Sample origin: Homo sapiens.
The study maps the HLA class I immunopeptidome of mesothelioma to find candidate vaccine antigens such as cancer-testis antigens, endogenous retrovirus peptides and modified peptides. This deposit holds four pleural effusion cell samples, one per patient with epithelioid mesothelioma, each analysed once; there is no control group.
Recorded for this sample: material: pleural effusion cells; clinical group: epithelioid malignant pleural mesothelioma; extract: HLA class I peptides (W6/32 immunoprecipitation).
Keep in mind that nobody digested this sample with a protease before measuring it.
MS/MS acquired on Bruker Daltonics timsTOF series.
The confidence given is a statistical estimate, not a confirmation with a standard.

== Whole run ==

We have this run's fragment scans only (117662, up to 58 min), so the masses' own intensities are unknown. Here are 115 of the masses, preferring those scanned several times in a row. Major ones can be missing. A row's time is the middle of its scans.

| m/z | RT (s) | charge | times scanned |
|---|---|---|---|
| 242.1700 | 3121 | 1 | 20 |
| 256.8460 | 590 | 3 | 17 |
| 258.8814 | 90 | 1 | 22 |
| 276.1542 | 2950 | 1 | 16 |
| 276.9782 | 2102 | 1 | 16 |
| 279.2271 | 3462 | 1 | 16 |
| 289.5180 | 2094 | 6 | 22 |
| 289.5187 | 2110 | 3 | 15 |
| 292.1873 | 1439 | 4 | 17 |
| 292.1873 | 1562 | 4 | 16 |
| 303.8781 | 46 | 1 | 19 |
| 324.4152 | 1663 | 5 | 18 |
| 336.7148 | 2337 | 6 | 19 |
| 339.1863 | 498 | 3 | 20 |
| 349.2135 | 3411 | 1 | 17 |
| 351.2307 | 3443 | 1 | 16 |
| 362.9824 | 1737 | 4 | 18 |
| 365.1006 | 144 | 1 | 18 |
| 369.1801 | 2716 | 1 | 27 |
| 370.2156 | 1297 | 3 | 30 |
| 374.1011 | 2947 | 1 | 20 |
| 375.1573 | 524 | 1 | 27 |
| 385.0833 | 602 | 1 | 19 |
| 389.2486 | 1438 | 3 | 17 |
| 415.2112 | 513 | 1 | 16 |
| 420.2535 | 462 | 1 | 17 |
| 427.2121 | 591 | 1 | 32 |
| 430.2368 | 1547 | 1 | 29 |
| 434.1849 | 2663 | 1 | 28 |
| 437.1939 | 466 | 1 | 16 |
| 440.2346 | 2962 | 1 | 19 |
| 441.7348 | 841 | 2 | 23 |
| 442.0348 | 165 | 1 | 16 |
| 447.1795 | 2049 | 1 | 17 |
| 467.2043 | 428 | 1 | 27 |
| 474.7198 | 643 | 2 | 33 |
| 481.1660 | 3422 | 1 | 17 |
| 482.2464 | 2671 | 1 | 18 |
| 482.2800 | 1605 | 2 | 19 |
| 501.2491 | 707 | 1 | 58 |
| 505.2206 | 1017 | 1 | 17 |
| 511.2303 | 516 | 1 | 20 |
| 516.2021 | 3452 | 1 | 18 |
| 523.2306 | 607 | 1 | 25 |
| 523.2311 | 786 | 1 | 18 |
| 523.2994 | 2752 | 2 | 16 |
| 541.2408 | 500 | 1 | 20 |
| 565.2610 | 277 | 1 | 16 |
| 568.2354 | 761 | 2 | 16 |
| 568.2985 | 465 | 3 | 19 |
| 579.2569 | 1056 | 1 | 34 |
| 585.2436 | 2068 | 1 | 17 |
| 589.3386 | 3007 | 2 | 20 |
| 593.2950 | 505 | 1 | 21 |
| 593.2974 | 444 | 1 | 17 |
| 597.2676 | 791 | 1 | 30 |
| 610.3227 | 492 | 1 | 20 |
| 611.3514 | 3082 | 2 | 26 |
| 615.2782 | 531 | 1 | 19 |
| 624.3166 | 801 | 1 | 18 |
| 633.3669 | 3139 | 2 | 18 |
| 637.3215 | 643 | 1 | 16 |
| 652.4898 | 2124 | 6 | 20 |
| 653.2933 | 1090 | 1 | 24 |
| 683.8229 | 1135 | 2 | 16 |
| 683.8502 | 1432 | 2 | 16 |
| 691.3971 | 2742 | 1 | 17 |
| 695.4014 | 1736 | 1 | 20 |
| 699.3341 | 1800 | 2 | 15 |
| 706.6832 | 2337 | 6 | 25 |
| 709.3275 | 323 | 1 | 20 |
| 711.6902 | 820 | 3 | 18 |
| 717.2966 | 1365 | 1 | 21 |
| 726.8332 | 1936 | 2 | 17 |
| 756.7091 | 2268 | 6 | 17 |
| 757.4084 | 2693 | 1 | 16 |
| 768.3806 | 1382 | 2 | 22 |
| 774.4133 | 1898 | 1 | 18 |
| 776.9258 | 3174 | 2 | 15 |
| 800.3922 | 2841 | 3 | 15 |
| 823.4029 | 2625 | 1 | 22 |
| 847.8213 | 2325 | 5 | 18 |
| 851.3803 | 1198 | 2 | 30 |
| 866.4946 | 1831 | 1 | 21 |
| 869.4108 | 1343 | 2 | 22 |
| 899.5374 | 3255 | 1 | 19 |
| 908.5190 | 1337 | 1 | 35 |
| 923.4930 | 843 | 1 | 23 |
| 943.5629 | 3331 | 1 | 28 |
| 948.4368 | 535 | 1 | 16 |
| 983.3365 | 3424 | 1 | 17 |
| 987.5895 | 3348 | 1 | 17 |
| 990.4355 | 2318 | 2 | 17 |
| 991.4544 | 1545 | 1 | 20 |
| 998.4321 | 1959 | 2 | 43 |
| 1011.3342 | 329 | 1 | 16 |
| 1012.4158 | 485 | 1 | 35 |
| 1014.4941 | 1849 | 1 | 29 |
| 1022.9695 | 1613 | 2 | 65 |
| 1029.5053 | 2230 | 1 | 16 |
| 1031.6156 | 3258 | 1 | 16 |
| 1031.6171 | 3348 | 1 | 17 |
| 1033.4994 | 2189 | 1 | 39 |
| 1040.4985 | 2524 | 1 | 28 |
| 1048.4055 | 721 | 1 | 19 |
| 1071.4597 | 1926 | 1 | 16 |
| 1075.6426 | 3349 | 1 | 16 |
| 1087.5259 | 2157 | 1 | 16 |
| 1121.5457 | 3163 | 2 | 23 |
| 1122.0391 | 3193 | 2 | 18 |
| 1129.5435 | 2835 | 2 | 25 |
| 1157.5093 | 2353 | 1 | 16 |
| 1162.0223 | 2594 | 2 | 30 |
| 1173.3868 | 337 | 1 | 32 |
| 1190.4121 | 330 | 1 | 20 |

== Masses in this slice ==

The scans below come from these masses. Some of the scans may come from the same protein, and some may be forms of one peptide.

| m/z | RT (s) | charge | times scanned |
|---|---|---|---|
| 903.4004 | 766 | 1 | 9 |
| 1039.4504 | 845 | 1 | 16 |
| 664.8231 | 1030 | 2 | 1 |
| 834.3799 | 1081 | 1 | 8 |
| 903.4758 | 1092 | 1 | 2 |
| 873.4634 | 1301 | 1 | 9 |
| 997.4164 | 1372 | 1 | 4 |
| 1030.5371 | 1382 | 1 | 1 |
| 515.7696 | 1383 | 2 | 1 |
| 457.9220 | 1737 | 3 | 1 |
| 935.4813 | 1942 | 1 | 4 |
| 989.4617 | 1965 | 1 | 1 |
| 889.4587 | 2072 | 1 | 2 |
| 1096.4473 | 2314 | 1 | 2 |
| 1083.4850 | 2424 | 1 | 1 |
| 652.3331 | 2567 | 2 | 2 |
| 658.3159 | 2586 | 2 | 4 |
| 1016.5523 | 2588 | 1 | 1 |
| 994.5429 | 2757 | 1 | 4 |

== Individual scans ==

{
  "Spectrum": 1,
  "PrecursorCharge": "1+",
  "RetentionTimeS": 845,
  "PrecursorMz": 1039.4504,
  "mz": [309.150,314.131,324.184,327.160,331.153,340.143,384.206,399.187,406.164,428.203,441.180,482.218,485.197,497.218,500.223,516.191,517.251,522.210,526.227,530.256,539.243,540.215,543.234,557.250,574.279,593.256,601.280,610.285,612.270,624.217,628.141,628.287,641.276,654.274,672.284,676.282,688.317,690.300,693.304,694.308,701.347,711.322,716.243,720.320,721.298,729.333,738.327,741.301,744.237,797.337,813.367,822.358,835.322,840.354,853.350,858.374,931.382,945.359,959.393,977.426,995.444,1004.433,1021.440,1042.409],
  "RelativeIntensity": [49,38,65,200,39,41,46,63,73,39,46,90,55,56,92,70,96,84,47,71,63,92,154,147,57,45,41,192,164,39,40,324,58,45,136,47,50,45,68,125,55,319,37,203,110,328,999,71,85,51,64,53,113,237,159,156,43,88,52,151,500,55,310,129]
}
Possible identities:
#1 SVDPTQTEY (99%)
Interpreted peaks:
309.150,internal PTQ-18
314.131,internal DPT
327.160,internal PTQ
331.153,internal TQT
399.187,b4
428.203,internal PTQT
482.218,b5-18
500.223,b5
522.210,y4-18
540.215,y4
557.250,internal PTQTE
610.285,b6-18
628.287,b6
641.276,y5
701.347,a7
711.322,b7-18
720.320,y6-18
721.298,y6-17
729.333,b7
738.327,y6
835.322,y7-18
840.354,b8-18
853.350,y7
858.374,b8
1021.440,parent-18

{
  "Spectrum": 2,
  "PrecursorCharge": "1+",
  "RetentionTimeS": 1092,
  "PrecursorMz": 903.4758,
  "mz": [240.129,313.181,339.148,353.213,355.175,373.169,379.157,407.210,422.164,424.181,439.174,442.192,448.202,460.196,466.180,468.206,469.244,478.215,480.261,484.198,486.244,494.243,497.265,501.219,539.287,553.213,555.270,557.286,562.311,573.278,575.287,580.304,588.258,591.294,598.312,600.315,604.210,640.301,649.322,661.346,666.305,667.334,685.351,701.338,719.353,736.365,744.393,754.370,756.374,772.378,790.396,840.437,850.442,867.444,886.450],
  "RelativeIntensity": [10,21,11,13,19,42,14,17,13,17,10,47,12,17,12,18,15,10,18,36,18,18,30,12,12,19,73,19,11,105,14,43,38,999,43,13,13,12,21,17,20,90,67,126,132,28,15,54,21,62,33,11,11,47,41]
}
Possible identities:
#1 IAQPSTSSL (99%)
Interpreted peaks:
313.181,b3
373.169,internal PSTS
407.210,y4
460.196,internal PSTSS
494.243,y5
497.265,b5
573.278,y6-18
580.304,b6-18
591.294,y6
598.312,b6
667.334,b7-18
685.351,b7
701.338,y7-18
719.353,y7
744.393,a8
754.370,b8-18
772.378,b8
790.396,y8
886.450,parent-17

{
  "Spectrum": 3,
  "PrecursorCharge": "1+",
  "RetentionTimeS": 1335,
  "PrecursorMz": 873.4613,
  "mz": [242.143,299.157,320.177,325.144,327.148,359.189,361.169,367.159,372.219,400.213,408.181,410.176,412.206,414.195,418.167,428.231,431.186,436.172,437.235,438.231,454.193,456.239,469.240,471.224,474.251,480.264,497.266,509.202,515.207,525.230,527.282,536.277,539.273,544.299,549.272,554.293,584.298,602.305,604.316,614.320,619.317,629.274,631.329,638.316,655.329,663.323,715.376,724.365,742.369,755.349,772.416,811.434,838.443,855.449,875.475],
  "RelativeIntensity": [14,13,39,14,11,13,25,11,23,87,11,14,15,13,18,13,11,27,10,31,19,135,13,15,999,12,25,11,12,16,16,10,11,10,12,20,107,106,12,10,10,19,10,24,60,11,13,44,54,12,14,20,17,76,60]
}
Possible identities:
#1 TGIQPGTSL (99%)
Interpreted peaks:
242.143,internal IQ
320.177,y3
359.189,y4-18
372.219,a4
400.213,b4
456.239,y5-18
474.251,y5
497.266,b5
536.277,b6-18
554.293,b6
584.298,y6-18
602.305,y6
638.316,b7-17
655.329,b7
715.376,y7
724.365,b8-18
742.369,b8
772.416,y8
855.449,parent-18

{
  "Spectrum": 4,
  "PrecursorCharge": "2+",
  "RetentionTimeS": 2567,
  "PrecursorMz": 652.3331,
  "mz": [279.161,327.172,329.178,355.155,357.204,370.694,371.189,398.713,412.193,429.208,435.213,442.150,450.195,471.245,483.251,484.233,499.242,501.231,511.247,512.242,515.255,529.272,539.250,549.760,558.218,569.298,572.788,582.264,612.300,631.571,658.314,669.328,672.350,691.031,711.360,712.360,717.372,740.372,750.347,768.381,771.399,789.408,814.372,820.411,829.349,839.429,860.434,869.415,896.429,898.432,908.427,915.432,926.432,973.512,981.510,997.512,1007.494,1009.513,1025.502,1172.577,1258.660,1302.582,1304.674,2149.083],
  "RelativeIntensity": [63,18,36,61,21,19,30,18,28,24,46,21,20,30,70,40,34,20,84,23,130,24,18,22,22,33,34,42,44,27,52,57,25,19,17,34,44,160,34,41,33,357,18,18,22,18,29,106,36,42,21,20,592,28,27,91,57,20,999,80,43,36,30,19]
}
Possible identities:
#1 KEWAPGAEGVFL (99%)
Interpreted peaks:
279.161,y2
355.155,internal PGAE
370.694,b7(2+)
412.193,internal WAPG
435.213,b8(2+)
511.247,internal PGAEGV
512.242,internal PGAEGV+i
515.255,b4
612.300,b5
669.328,b6
740.372,b7
771.399,y8-18
789.408,y8
860.434,y9
869.415,b8
898.432,a9
908.427,b9-18
926.432,b9
997.512,a10
1007.494,b10-18
1025.502,b10
1172.577,b11

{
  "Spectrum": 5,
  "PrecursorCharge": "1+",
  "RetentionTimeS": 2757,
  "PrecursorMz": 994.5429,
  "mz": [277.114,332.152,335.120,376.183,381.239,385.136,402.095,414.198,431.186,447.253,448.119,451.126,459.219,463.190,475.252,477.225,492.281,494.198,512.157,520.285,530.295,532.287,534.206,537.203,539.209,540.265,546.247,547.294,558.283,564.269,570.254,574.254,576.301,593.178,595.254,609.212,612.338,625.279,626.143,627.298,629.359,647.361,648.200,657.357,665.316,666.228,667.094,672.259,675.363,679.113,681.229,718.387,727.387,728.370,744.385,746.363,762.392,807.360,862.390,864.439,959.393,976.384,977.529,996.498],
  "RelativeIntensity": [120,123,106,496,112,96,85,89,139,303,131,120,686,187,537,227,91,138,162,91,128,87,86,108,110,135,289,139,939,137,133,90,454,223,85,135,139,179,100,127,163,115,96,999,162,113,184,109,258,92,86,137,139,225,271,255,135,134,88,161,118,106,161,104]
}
Possible identities:
#1 FEVVTVSTL (99%)
Interpreted peaks:
277.114,b2
376.183,b3
447.253,a4
475.252,b4
520.285,y5
558.283,b5-18
576.301,b5
647.361,a6
657.357,b6-18
675.363,b6
744.385,b7-18
762.392,b7

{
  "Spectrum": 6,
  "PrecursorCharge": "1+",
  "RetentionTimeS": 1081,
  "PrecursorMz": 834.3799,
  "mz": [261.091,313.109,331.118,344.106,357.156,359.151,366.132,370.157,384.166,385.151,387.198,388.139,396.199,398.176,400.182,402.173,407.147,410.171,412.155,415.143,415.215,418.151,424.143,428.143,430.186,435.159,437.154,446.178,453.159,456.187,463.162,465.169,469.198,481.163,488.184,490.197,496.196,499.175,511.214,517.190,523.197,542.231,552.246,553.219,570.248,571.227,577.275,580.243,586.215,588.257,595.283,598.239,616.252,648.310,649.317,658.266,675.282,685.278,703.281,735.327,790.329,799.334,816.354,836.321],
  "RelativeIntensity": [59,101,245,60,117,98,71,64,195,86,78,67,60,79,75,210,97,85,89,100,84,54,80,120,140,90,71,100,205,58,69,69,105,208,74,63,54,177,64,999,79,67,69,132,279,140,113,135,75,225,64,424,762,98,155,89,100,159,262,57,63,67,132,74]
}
Possible identities:
#1 GEAGSDVSL (99%)
Interpreted peaks:
331.118,internal AGSD
359.151,internal GSDV
415.215,y4-18
499.175,b6-18
517.190,b6
577.275,y6
588.257,a7
598.239,b7-18
616.252,b7
648.310,y7
675.282,a8
685.278,b8-18
703.281,b8
816.354,parent-18

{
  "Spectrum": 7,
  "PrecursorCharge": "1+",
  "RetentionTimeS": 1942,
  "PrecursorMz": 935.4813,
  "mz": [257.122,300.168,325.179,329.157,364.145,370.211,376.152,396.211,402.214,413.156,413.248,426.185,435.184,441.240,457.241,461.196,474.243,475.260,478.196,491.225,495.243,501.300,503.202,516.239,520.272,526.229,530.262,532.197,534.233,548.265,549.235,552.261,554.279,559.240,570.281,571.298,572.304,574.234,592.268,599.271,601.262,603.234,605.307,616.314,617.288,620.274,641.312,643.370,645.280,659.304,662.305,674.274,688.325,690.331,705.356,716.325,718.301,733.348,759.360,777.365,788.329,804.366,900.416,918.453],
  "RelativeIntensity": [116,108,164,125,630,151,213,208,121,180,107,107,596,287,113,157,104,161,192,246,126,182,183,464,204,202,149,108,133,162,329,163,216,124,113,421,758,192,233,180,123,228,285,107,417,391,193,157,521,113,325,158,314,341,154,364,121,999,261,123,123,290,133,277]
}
Possible identities:
#1 YEAALNAAL (99%)
Interpreted peaks:
257.122,internal NAA
364.145,b3
435.184,b4
501.300,y5
520.272,a5
530.262,b5-18
548.265,b5
643.370,y7
645.280,b6-17
662.305,b6
705.356,a7
716.325,b7-17
733.348,b7
804.366,b8
918.453,parent-17

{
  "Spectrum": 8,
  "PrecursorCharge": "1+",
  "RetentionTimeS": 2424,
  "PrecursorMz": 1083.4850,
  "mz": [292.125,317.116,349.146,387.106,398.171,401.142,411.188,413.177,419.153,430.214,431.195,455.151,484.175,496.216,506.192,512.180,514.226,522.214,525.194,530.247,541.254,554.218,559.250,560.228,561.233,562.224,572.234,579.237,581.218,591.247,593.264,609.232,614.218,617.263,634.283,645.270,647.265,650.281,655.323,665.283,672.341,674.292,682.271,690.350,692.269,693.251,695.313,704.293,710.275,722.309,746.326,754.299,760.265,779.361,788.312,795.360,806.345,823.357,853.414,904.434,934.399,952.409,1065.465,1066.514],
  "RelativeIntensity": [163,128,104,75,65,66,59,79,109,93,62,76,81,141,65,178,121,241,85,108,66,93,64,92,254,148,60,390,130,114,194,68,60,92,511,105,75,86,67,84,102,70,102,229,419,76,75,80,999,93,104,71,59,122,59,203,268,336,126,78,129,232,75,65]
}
Possible identities:
#1 TEYQGMIEI (99%)
Interpreted peaks:
292.125,internal YQ
349.146,internal YQG
430.214,internal QGMI
431.195,internal GMIE
522.214,b4
561.233,b5-18
562.224,b5-17
579.237,b5
672.341,y6-18
690.350,y6
692.269,b6-18
693.251,b6-17
710.275,b6
795.360,a7
806.345,b7-17
823.357,b7
853.414,y7
934.399,b8-18
952.409,b8
1065.465,parent-18

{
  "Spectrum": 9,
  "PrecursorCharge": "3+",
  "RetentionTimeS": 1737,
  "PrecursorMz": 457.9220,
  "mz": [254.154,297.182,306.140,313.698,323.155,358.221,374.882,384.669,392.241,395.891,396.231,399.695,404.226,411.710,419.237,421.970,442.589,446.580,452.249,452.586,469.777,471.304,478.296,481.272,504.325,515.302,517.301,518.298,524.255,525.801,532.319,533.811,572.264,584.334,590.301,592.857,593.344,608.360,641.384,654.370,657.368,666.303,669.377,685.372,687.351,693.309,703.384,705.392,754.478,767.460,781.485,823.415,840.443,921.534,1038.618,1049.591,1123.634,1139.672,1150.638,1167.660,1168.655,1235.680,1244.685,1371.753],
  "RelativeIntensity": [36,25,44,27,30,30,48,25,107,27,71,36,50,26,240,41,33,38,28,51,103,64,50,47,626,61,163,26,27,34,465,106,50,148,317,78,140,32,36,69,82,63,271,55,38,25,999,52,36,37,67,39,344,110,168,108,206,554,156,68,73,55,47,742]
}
Possible identities:
#1 RVYLHLRQTW (99%)
Interpreted peaks:
306.140,y2
419.237,b3
452.249,parent-17(3+)
469.777,b7(2+)
504.325,a4
515.302,b4-17
532.319,b4
533.811,b8(2+)
584.334,b9(2+)
590.301,y4
641.384,a5
669.377,b5
685.372,y5-18
703.384,y5
823.415,y6-17
840.443,y6
921.534,b7-17
1049.591,b8-17
1139.672,a9
1150.638,b9-17
1167.660,b9
1168.655,b9+i
1371.753,parent

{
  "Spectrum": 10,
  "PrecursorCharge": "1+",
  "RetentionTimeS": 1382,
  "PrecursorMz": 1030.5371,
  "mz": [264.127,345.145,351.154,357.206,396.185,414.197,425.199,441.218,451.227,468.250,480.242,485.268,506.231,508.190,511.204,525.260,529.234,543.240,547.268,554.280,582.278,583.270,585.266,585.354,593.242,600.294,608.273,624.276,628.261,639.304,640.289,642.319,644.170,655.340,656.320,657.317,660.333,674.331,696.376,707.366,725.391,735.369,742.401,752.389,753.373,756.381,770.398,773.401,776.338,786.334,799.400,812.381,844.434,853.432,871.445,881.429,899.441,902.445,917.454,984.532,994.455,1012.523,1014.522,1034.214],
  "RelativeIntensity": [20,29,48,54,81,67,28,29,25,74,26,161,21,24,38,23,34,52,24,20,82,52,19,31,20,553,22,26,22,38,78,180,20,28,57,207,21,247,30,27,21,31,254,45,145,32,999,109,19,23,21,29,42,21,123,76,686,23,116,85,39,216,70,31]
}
Possible identities:
#1 KEVQDGIEL (99%)
Interpreted peaks:
414.197,internal QDGI
485.268,b4
582.278,b5-18
583.270,b5-17
600.294,b5
639.304,b6-18
640.289,b6-17
656.320,y6-18
657.317,b6
674.331,y6
742.401,a7
752.389,b7-18
753.373,b7-17
770.398,b7
773.401,y7
871.445,a8
881.429,b8-18
899.441,b8
902.445,y8
1012.523,parent-18

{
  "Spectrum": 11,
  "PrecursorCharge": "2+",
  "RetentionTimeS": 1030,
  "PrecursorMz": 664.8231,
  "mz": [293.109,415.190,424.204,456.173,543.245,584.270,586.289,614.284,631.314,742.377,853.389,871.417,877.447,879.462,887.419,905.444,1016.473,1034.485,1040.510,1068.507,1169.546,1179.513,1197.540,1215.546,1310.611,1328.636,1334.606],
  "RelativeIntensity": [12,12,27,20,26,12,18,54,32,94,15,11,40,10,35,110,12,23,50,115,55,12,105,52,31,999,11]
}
Possible identities:
#1 REEQAKYYEL (99%)
Interpreted peaks:
415.190,b3
424.204,y3
456.173,internal YYE
543.245,b4
584.270,internal KYYE
586.289,a5
614.284,b5
742.377,b6
877.447,a7
887.419,b7-18
905.444,b7
1040.510,a8
1068.507,b8
1169.546,a9
1197.540,b9
1328.636,parent

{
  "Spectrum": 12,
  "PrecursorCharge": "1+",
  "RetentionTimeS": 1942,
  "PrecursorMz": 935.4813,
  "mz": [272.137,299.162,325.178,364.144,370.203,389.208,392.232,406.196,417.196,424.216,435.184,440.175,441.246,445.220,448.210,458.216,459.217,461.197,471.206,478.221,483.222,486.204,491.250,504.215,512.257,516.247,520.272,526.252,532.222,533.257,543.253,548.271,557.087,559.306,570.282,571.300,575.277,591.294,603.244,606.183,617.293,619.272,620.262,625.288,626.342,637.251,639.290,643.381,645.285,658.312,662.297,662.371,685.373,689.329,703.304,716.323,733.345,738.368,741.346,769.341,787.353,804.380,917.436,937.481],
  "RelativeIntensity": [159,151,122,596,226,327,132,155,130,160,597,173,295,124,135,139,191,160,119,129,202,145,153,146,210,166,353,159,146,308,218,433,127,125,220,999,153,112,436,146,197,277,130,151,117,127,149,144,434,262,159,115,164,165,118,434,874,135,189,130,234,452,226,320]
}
The same precursor as scan 7 and at about the same time. Recurring here: scan 7's b3, b4, b5, b6, b7, b8 and y7.
Possible identities:
#1 YEAALNAAL (99%)
Interpreted peaks:
364.144,b3
370.203,y4-18
435.184,b4
520.272,a5
548.271,b5
626.342,y7-17
643.381,y7
645.285,b6-17
662.297,b6
716.323,b7-17
733.345,b7
787.353,b8-17
804.380,b8
917.436,parent-18

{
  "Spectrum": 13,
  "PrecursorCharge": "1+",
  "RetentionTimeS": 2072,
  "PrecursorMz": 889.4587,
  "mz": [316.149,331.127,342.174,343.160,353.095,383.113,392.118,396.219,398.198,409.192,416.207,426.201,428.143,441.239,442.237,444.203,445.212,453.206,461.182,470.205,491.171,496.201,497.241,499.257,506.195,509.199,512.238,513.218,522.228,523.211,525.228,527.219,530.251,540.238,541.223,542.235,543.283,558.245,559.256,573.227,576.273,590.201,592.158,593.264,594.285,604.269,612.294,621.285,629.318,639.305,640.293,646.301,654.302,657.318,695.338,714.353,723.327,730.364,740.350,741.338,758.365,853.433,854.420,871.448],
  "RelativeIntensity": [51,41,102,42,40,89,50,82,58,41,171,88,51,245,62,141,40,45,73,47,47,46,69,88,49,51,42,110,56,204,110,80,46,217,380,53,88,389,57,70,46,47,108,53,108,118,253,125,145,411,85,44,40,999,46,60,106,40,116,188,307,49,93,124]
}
Possible identities:
#1 SEGGLNVTL (65%)
#2 VASGENVTL (35%)
Interpreted peaks (best match):
331.127,b4
342.174,internal GGLN
416.207,a5
426.201,b5-18
444.203,b5
445.212,b5+i
530.251,a6
540.238,b6-18
541.223,b6-17
542.235,b6-17+i
558.245,b6
559.256,b6+i
629.318,a7
639.305,b7-18
640.293,b7-17
657.318,b7
730.364,a8
740.350,b8-18
741.338,b8-17
758.365,b8
871.448,parent-18

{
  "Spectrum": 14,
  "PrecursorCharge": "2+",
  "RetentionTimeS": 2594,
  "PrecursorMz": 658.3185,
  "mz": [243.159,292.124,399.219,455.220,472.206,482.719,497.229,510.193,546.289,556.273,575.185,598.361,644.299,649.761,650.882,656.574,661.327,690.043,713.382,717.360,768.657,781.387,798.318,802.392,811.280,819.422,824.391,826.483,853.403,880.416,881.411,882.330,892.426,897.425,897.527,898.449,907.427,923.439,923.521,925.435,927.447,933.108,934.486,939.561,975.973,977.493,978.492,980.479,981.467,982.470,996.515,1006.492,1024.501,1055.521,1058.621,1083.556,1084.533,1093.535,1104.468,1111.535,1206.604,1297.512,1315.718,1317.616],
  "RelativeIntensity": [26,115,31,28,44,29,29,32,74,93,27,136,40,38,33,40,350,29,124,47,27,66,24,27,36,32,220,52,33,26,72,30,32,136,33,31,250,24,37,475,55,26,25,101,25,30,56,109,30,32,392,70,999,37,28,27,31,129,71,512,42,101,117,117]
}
Possible identities:
#1 RIFEDYTVSW (99%)
Interpreted peaks:
292.124,y2
556.273,b9(2+)
644.299,b5-17
661.327,b5
824.391,b6
907.427,b7-18
925.435,b7
996.515,a8
1006.492,b8-18
1024.501,b8
1093.535,b9-18
1111.535,b9

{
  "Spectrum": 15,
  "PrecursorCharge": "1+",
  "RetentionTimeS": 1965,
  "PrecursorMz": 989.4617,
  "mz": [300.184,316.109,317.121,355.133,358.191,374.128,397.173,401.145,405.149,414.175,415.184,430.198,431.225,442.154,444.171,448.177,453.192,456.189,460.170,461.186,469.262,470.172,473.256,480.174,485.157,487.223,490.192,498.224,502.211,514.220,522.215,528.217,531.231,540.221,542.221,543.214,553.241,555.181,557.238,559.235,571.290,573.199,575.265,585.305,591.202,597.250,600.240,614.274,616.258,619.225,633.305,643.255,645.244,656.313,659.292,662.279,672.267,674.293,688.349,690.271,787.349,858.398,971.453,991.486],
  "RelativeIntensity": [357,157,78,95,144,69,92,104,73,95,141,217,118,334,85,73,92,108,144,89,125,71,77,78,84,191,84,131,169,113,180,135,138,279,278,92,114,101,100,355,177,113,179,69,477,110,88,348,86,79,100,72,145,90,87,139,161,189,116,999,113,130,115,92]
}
Possible identities:
#1 AEDVSGMPAL (99%)
Interpreted peaks:
300.184,y3
316.109,b3
415.184,b4
431.225,y4
502.211,b5
531.231,a6
559.235,b6
575.265,y6
656.313,y7-18
662.279,a7
672.267,b7-18
690.271,b7
787.349,b8
858.398,b9
971.453,parent-18

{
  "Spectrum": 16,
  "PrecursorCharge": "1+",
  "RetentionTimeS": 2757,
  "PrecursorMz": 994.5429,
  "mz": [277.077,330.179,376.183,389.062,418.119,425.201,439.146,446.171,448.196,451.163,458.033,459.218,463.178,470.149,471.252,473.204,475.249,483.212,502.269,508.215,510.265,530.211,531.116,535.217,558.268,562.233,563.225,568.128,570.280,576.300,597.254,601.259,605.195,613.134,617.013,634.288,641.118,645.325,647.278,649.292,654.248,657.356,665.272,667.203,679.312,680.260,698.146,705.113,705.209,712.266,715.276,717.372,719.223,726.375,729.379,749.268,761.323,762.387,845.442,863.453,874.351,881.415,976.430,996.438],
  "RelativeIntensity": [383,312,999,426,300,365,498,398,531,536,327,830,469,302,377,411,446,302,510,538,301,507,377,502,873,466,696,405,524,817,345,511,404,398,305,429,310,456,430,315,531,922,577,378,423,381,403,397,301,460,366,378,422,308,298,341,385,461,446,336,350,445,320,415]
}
Same precursor as scan 5 and at about the same time. The peaks in common include that scan's b3, b4, b5 and b7.
Possible identities:
#1 FEVVTVSTL (99%)
Interpreted peaks:
376.183,b3
475.249,b4
502.269,y5-18
576.300,b5
657.356,b6-18
762.387,b7
845.442,b8-18
863.453,b8

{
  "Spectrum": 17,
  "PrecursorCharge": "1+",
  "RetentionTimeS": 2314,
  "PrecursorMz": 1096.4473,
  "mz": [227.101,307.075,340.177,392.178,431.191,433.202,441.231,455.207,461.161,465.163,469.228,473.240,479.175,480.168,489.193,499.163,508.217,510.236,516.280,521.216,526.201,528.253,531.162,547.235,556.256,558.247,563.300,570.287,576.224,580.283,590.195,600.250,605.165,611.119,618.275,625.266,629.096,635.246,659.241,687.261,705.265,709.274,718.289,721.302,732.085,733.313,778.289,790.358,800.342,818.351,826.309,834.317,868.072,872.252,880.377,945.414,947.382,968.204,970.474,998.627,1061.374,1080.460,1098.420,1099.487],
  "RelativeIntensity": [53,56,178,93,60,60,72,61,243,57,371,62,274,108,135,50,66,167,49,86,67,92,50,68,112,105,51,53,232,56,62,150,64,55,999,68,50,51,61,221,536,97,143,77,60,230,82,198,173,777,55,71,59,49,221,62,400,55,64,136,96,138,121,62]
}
Possible identities:
#1 SEFDPEIEM (99%)
Interpreted peaks:
227.101,internal PE
392.178,y3
455.207,internal DPEI
461.161,b4-18
469.228,internal PEIE
479.175,b4
489.193,internal EFDP
521.216,y4
576.224,b5
600.250,y5-18
618.275,y5
687.261,b6-18
705.265,b6
733.313,y6
790.358,a7
800.342,b7-18
818.351,b7
880.377,y7
947.382,b8

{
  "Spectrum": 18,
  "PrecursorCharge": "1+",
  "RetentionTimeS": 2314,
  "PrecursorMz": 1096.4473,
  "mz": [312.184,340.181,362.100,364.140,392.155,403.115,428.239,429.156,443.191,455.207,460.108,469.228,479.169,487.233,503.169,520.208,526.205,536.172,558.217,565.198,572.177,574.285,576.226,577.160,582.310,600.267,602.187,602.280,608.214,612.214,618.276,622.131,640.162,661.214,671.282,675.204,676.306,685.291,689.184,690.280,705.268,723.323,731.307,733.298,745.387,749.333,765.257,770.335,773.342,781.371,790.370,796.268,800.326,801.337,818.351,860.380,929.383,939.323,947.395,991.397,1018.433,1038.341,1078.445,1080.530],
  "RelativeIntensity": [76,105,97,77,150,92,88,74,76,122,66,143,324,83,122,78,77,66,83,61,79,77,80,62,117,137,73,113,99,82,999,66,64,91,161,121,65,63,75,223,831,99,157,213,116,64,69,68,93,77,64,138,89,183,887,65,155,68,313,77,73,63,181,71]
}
The same precursor as scan 17 and at about the same time. The peaks in common include that scan's b4, b5, b6, b7, b8, y5 and y6.
Possible identities:
#1 SEFDPEIEM (99%)
Interpreted peaks:
340.181,internal PEI
455.207,internal DPEI
469.228,internal PEIE
479.169,b4
558.217,b5-18
576.226,b5
600.267,y5-18
618.276,y5
705.268,b6
733.298,y6
818.351,b7
929.383,b8-18
947.395,b8
991.397,y8-18

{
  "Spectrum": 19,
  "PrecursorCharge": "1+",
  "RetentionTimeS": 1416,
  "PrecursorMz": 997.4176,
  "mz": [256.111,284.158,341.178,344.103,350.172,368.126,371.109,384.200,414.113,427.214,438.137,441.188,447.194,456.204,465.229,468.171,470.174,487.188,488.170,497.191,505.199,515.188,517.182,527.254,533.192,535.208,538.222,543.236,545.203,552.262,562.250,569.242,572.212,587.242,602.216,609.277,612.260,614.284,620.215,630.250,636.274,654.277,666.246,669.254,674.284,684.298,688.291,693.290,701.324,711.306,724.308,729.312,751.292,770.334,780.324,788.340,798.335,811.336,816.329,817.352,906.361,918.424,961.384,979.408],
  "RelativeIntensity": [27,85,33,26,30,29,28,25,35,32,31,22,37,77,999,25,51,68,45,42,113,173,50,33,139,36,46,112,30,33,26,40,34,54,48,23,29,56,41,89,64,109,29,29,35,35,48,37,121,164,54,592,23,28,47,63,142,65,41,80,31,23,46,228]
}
Possible identities:
#1 WSDGSPVSY (99%)
Interpreted peaks:
284.158,internal SPV
341.178,internal GSPV
350.172,y3-18
465.229,y4
505.199,a5
515.188,b5-18
533.192,b5
552.262,y5
609.277,y6
630.250,b6
701.324,a7
711.306,b7-18
724.308,y7
729.312,b7
798.335,b8-18
811.336,y8
979.408,parent-18

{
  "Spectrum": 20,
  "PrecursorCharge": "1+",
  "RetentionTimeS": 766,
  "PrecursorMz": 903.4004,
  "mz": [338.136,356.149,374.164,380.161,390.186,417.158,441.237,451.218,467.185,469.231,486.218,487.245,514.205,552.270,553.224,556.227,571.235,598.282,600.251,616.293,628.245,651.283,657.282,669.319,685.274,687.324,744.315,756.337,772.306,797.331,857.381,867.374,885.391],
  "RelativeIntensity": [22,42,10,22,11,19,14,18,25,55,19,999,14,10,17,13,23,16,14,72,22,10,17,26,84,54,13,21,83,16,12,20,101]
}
Possible identities:
#1 SEAEPGGGSL (99%)
Interpreted peaks:
356.149,internal PGGGS
390.186,y5
417.158,b4
469.231,y6-18
486.218,a5
487.245,y6
514.205,b5
553.224,b6-18
571.235,b6
598.282,y7-18
600.251,a7
616.293,y7
628.245,b7
657.282,a8
669.319,y8-18
685.274,b8
687.324,y8
744.315,a9
772.306,b9
885.391,parent-18

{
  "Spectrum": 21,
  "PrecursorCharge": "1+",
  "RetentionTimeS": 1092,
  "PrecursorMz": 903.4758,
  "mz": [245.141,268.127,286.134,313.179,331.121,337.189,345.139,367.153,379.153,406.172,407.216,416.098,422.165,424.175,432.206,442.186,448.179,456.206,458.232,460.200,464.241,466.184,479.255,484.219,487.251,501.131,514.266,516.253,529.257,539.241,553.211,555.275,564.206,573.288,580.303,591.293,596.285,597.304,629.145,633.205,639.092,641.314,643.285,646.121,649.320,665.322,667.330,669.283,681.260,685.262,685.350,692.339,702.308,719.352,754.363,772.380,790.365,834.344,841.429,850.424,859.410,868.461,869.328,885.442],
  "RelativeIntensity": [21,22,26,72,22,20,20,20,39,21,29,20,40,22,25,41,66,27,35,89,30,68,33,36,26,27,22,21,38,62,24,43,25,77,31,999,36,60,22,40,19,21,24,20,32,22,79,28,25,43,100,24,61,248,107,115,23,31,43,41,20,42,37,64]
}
The same precursor as scan 2 and at about the same time. Shared peaks include scan 2's b3, b7, b8, y4, y6 and y7.
Possible identities:
#1 IAQPSTSSL (99%)
Interpreted peaks:
268.127,internal PST-18
286.134,internal PST
313.179,b3
407.216,y4
460.200,internal PSTSS
479.255,b5-18
573.288,y6-18
580.303,b6-18
591.293,y6
667.330,b7-18
685.350,b7
702.308,y7-17
719.352,y7
754.363,b8-18
772.380,b8
790.365,y8
885.442,parent-18

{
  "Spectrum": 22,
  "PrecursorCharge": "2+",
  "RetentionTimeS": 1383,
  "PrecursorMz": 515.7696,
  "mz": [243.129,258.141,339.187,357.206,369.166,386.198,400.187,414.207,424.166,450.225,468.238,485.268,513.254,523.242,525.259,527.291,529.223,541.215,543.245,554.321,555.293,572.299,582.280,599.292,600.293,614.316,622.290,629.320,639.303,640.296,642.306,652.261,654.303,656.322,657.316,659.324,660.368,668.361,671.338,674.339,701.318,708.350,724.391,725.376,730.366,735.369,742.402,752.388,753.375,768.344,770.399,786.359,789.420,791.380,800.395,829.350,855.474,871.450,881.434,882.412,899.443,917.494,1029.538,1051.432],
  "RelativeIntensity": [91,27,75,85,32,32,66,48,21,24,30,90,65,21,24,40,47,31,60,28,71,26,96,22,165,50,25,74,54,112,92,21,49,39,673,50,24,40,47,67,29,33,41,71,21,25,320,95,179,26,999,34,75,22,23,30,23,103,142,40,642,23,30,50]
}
The same neutral mass as scan 10, in a different charge state and at about the same time. Shared peaks include scan 10's b4, b5, b6, b7, b8 and y6.
Possible identities:
#1 KEVQDGIEL (99%)
Interpreted peaks:
243.129,y2-18
258.141,b2
357.206,b3
450.225,b8(2+)
468.238,b4-17
485.268,b4
572.299,a5
582.280,b5-18
600.293,b5
629.320,a6
639.303,b6-18
640.296,b6-17
656.322,y6-18
657.316,b6
674.339,y6
742.402,a7
752.388,b7-18
753.375,b7-17
770.399,b7
871.450,a8
881.434,b8-18
882.412,b8-17
899.443,b8

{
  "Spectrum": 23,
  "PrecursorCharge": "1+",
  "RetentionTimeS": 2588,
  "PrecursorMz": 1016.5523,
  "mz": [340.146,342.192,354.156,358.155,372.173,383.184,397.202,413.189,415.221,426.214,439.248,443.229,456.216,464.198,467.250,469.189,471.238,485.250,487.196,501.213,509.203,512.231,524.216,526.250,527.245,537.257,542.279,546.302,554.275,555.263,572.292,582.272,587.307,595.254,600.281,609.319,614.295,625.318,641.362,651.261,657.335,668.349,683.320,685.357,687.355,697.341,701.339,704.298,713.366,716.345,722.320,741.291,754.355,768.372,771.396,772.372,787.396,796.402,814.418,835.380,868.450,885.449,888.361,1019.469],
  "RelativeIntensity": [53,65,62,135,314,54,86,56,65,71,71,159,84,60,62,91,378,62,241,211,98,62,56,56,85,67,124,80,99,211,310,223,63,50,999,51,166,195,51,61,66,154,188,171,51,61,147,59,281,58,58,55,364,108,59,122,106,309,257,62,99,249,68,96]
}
Possible identities:
#1 IEEVEITAL (90%)
#2 EDIITELAL (5%)
Interpreted peaks (best match):
340.146,internal EEV-18
358.155,internal EEV
372.173,b3
415.221,internal EITA
471.238,b4
487.196,internal EEVE
546.302,y5
572.292,a5
582.272,b5-18
600.281,b5
713.366,b6
796.402,b7-18
814.418,b7
885.449,b8

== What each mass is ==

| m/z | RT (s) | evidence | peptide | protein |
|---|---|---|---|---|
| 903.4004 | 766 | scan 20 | SEAEPGGGSL | GSPT1 |
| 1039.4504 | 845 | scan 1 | SVDPTQTEY | CSDE1 |
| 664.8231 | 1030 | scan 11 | REEQAKYYEL | TCF7L2 (or a close relative) |
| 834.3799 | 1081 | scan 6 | GEAGSDVSL | SLC44A2 |
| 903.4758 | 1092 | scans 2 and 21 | IAQPSTSSL | TCF7L2 |
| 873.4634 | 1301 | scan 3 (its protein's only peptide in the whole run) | TGIQPGTSL | RCE1 (rests on one peptide) |
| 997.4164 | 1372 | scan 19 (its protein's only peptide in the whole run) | WSDGSPVSY | MRC1 (rests on one peptide) |
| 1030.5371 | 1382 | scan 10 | KEVQDGIEL | CSDE1 |
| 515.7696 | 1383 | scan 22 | KEVQDGIEL | CSDE1 |
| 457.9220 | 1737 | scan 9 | RVYLHLRQTW | SLC44A2 |
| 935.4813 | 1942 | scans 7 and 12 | YEAALNAAL | GBE1 |
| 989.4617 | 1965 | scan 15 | AEDVSGMPAL | GBE1 |
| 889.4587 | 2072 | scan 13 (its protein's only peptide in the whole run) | SEGGLNVTL (uncertain) | PCBP3, if the peptide is right (rests on one peptide) |
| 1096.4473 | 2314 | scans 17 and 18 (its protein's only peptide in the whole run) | SEFDPEIEM | TRIM44 (rests on one peptide) |
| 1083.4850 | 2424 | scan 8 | TEYQGMIEI | CSDE1 |
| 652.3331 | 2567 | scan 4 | KEWAPGAEGVFL | GBE1 |
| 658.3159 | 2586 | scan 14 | RIFEDYTVSW | SLC44A2 |
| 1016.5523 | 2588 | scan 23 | IEEVEITAL | GSPT1 (or a close relative) |
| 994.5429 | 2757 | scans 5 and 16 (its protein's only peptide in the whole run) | FEVVTVSTL | CAPN7 (rests on one peptide) |

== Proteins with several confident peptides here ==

- Scans 1, 8, 10 and 22: 3 peptides of Cold shock domain-containing protein E1 (CSDE1, O75534). These scans cover residues 607-621 and 703-711 of its 798 residues.
- Scans 2, 11 and 21: 2 peptides of Transcription factor 7-like 2 (TCF7L2, Q9NQB0). These scans cover residues 393-402 and 589-597 of its 619 residues. 1 of the peptides could also come from a close relative.
- Scans 4, 7, 12 and 15: 3 peptides of 1,4-alpha-glucan-branching enzyme (GBE1, Q04446). These scans cover residues 14-22, 89-100 and 411-420 of its 702 residues.
- Scans 6, 9 and 14: 3 peptides of Choline transporter-like protein 2 (SLC44A2, Q8IWA5). These scans cover residues 223-232, 288-296 and 306-315 of its 706 residues.
- Scans 20 and 23: 2 peptides of Eukaryotic peptide chain release factor GTP-binding subunit ERF3A (GSPT1, P15170). These scans cover residues 28-37 and 420-428 of its 499 residues. 1 of the peptides could also come from a close relative.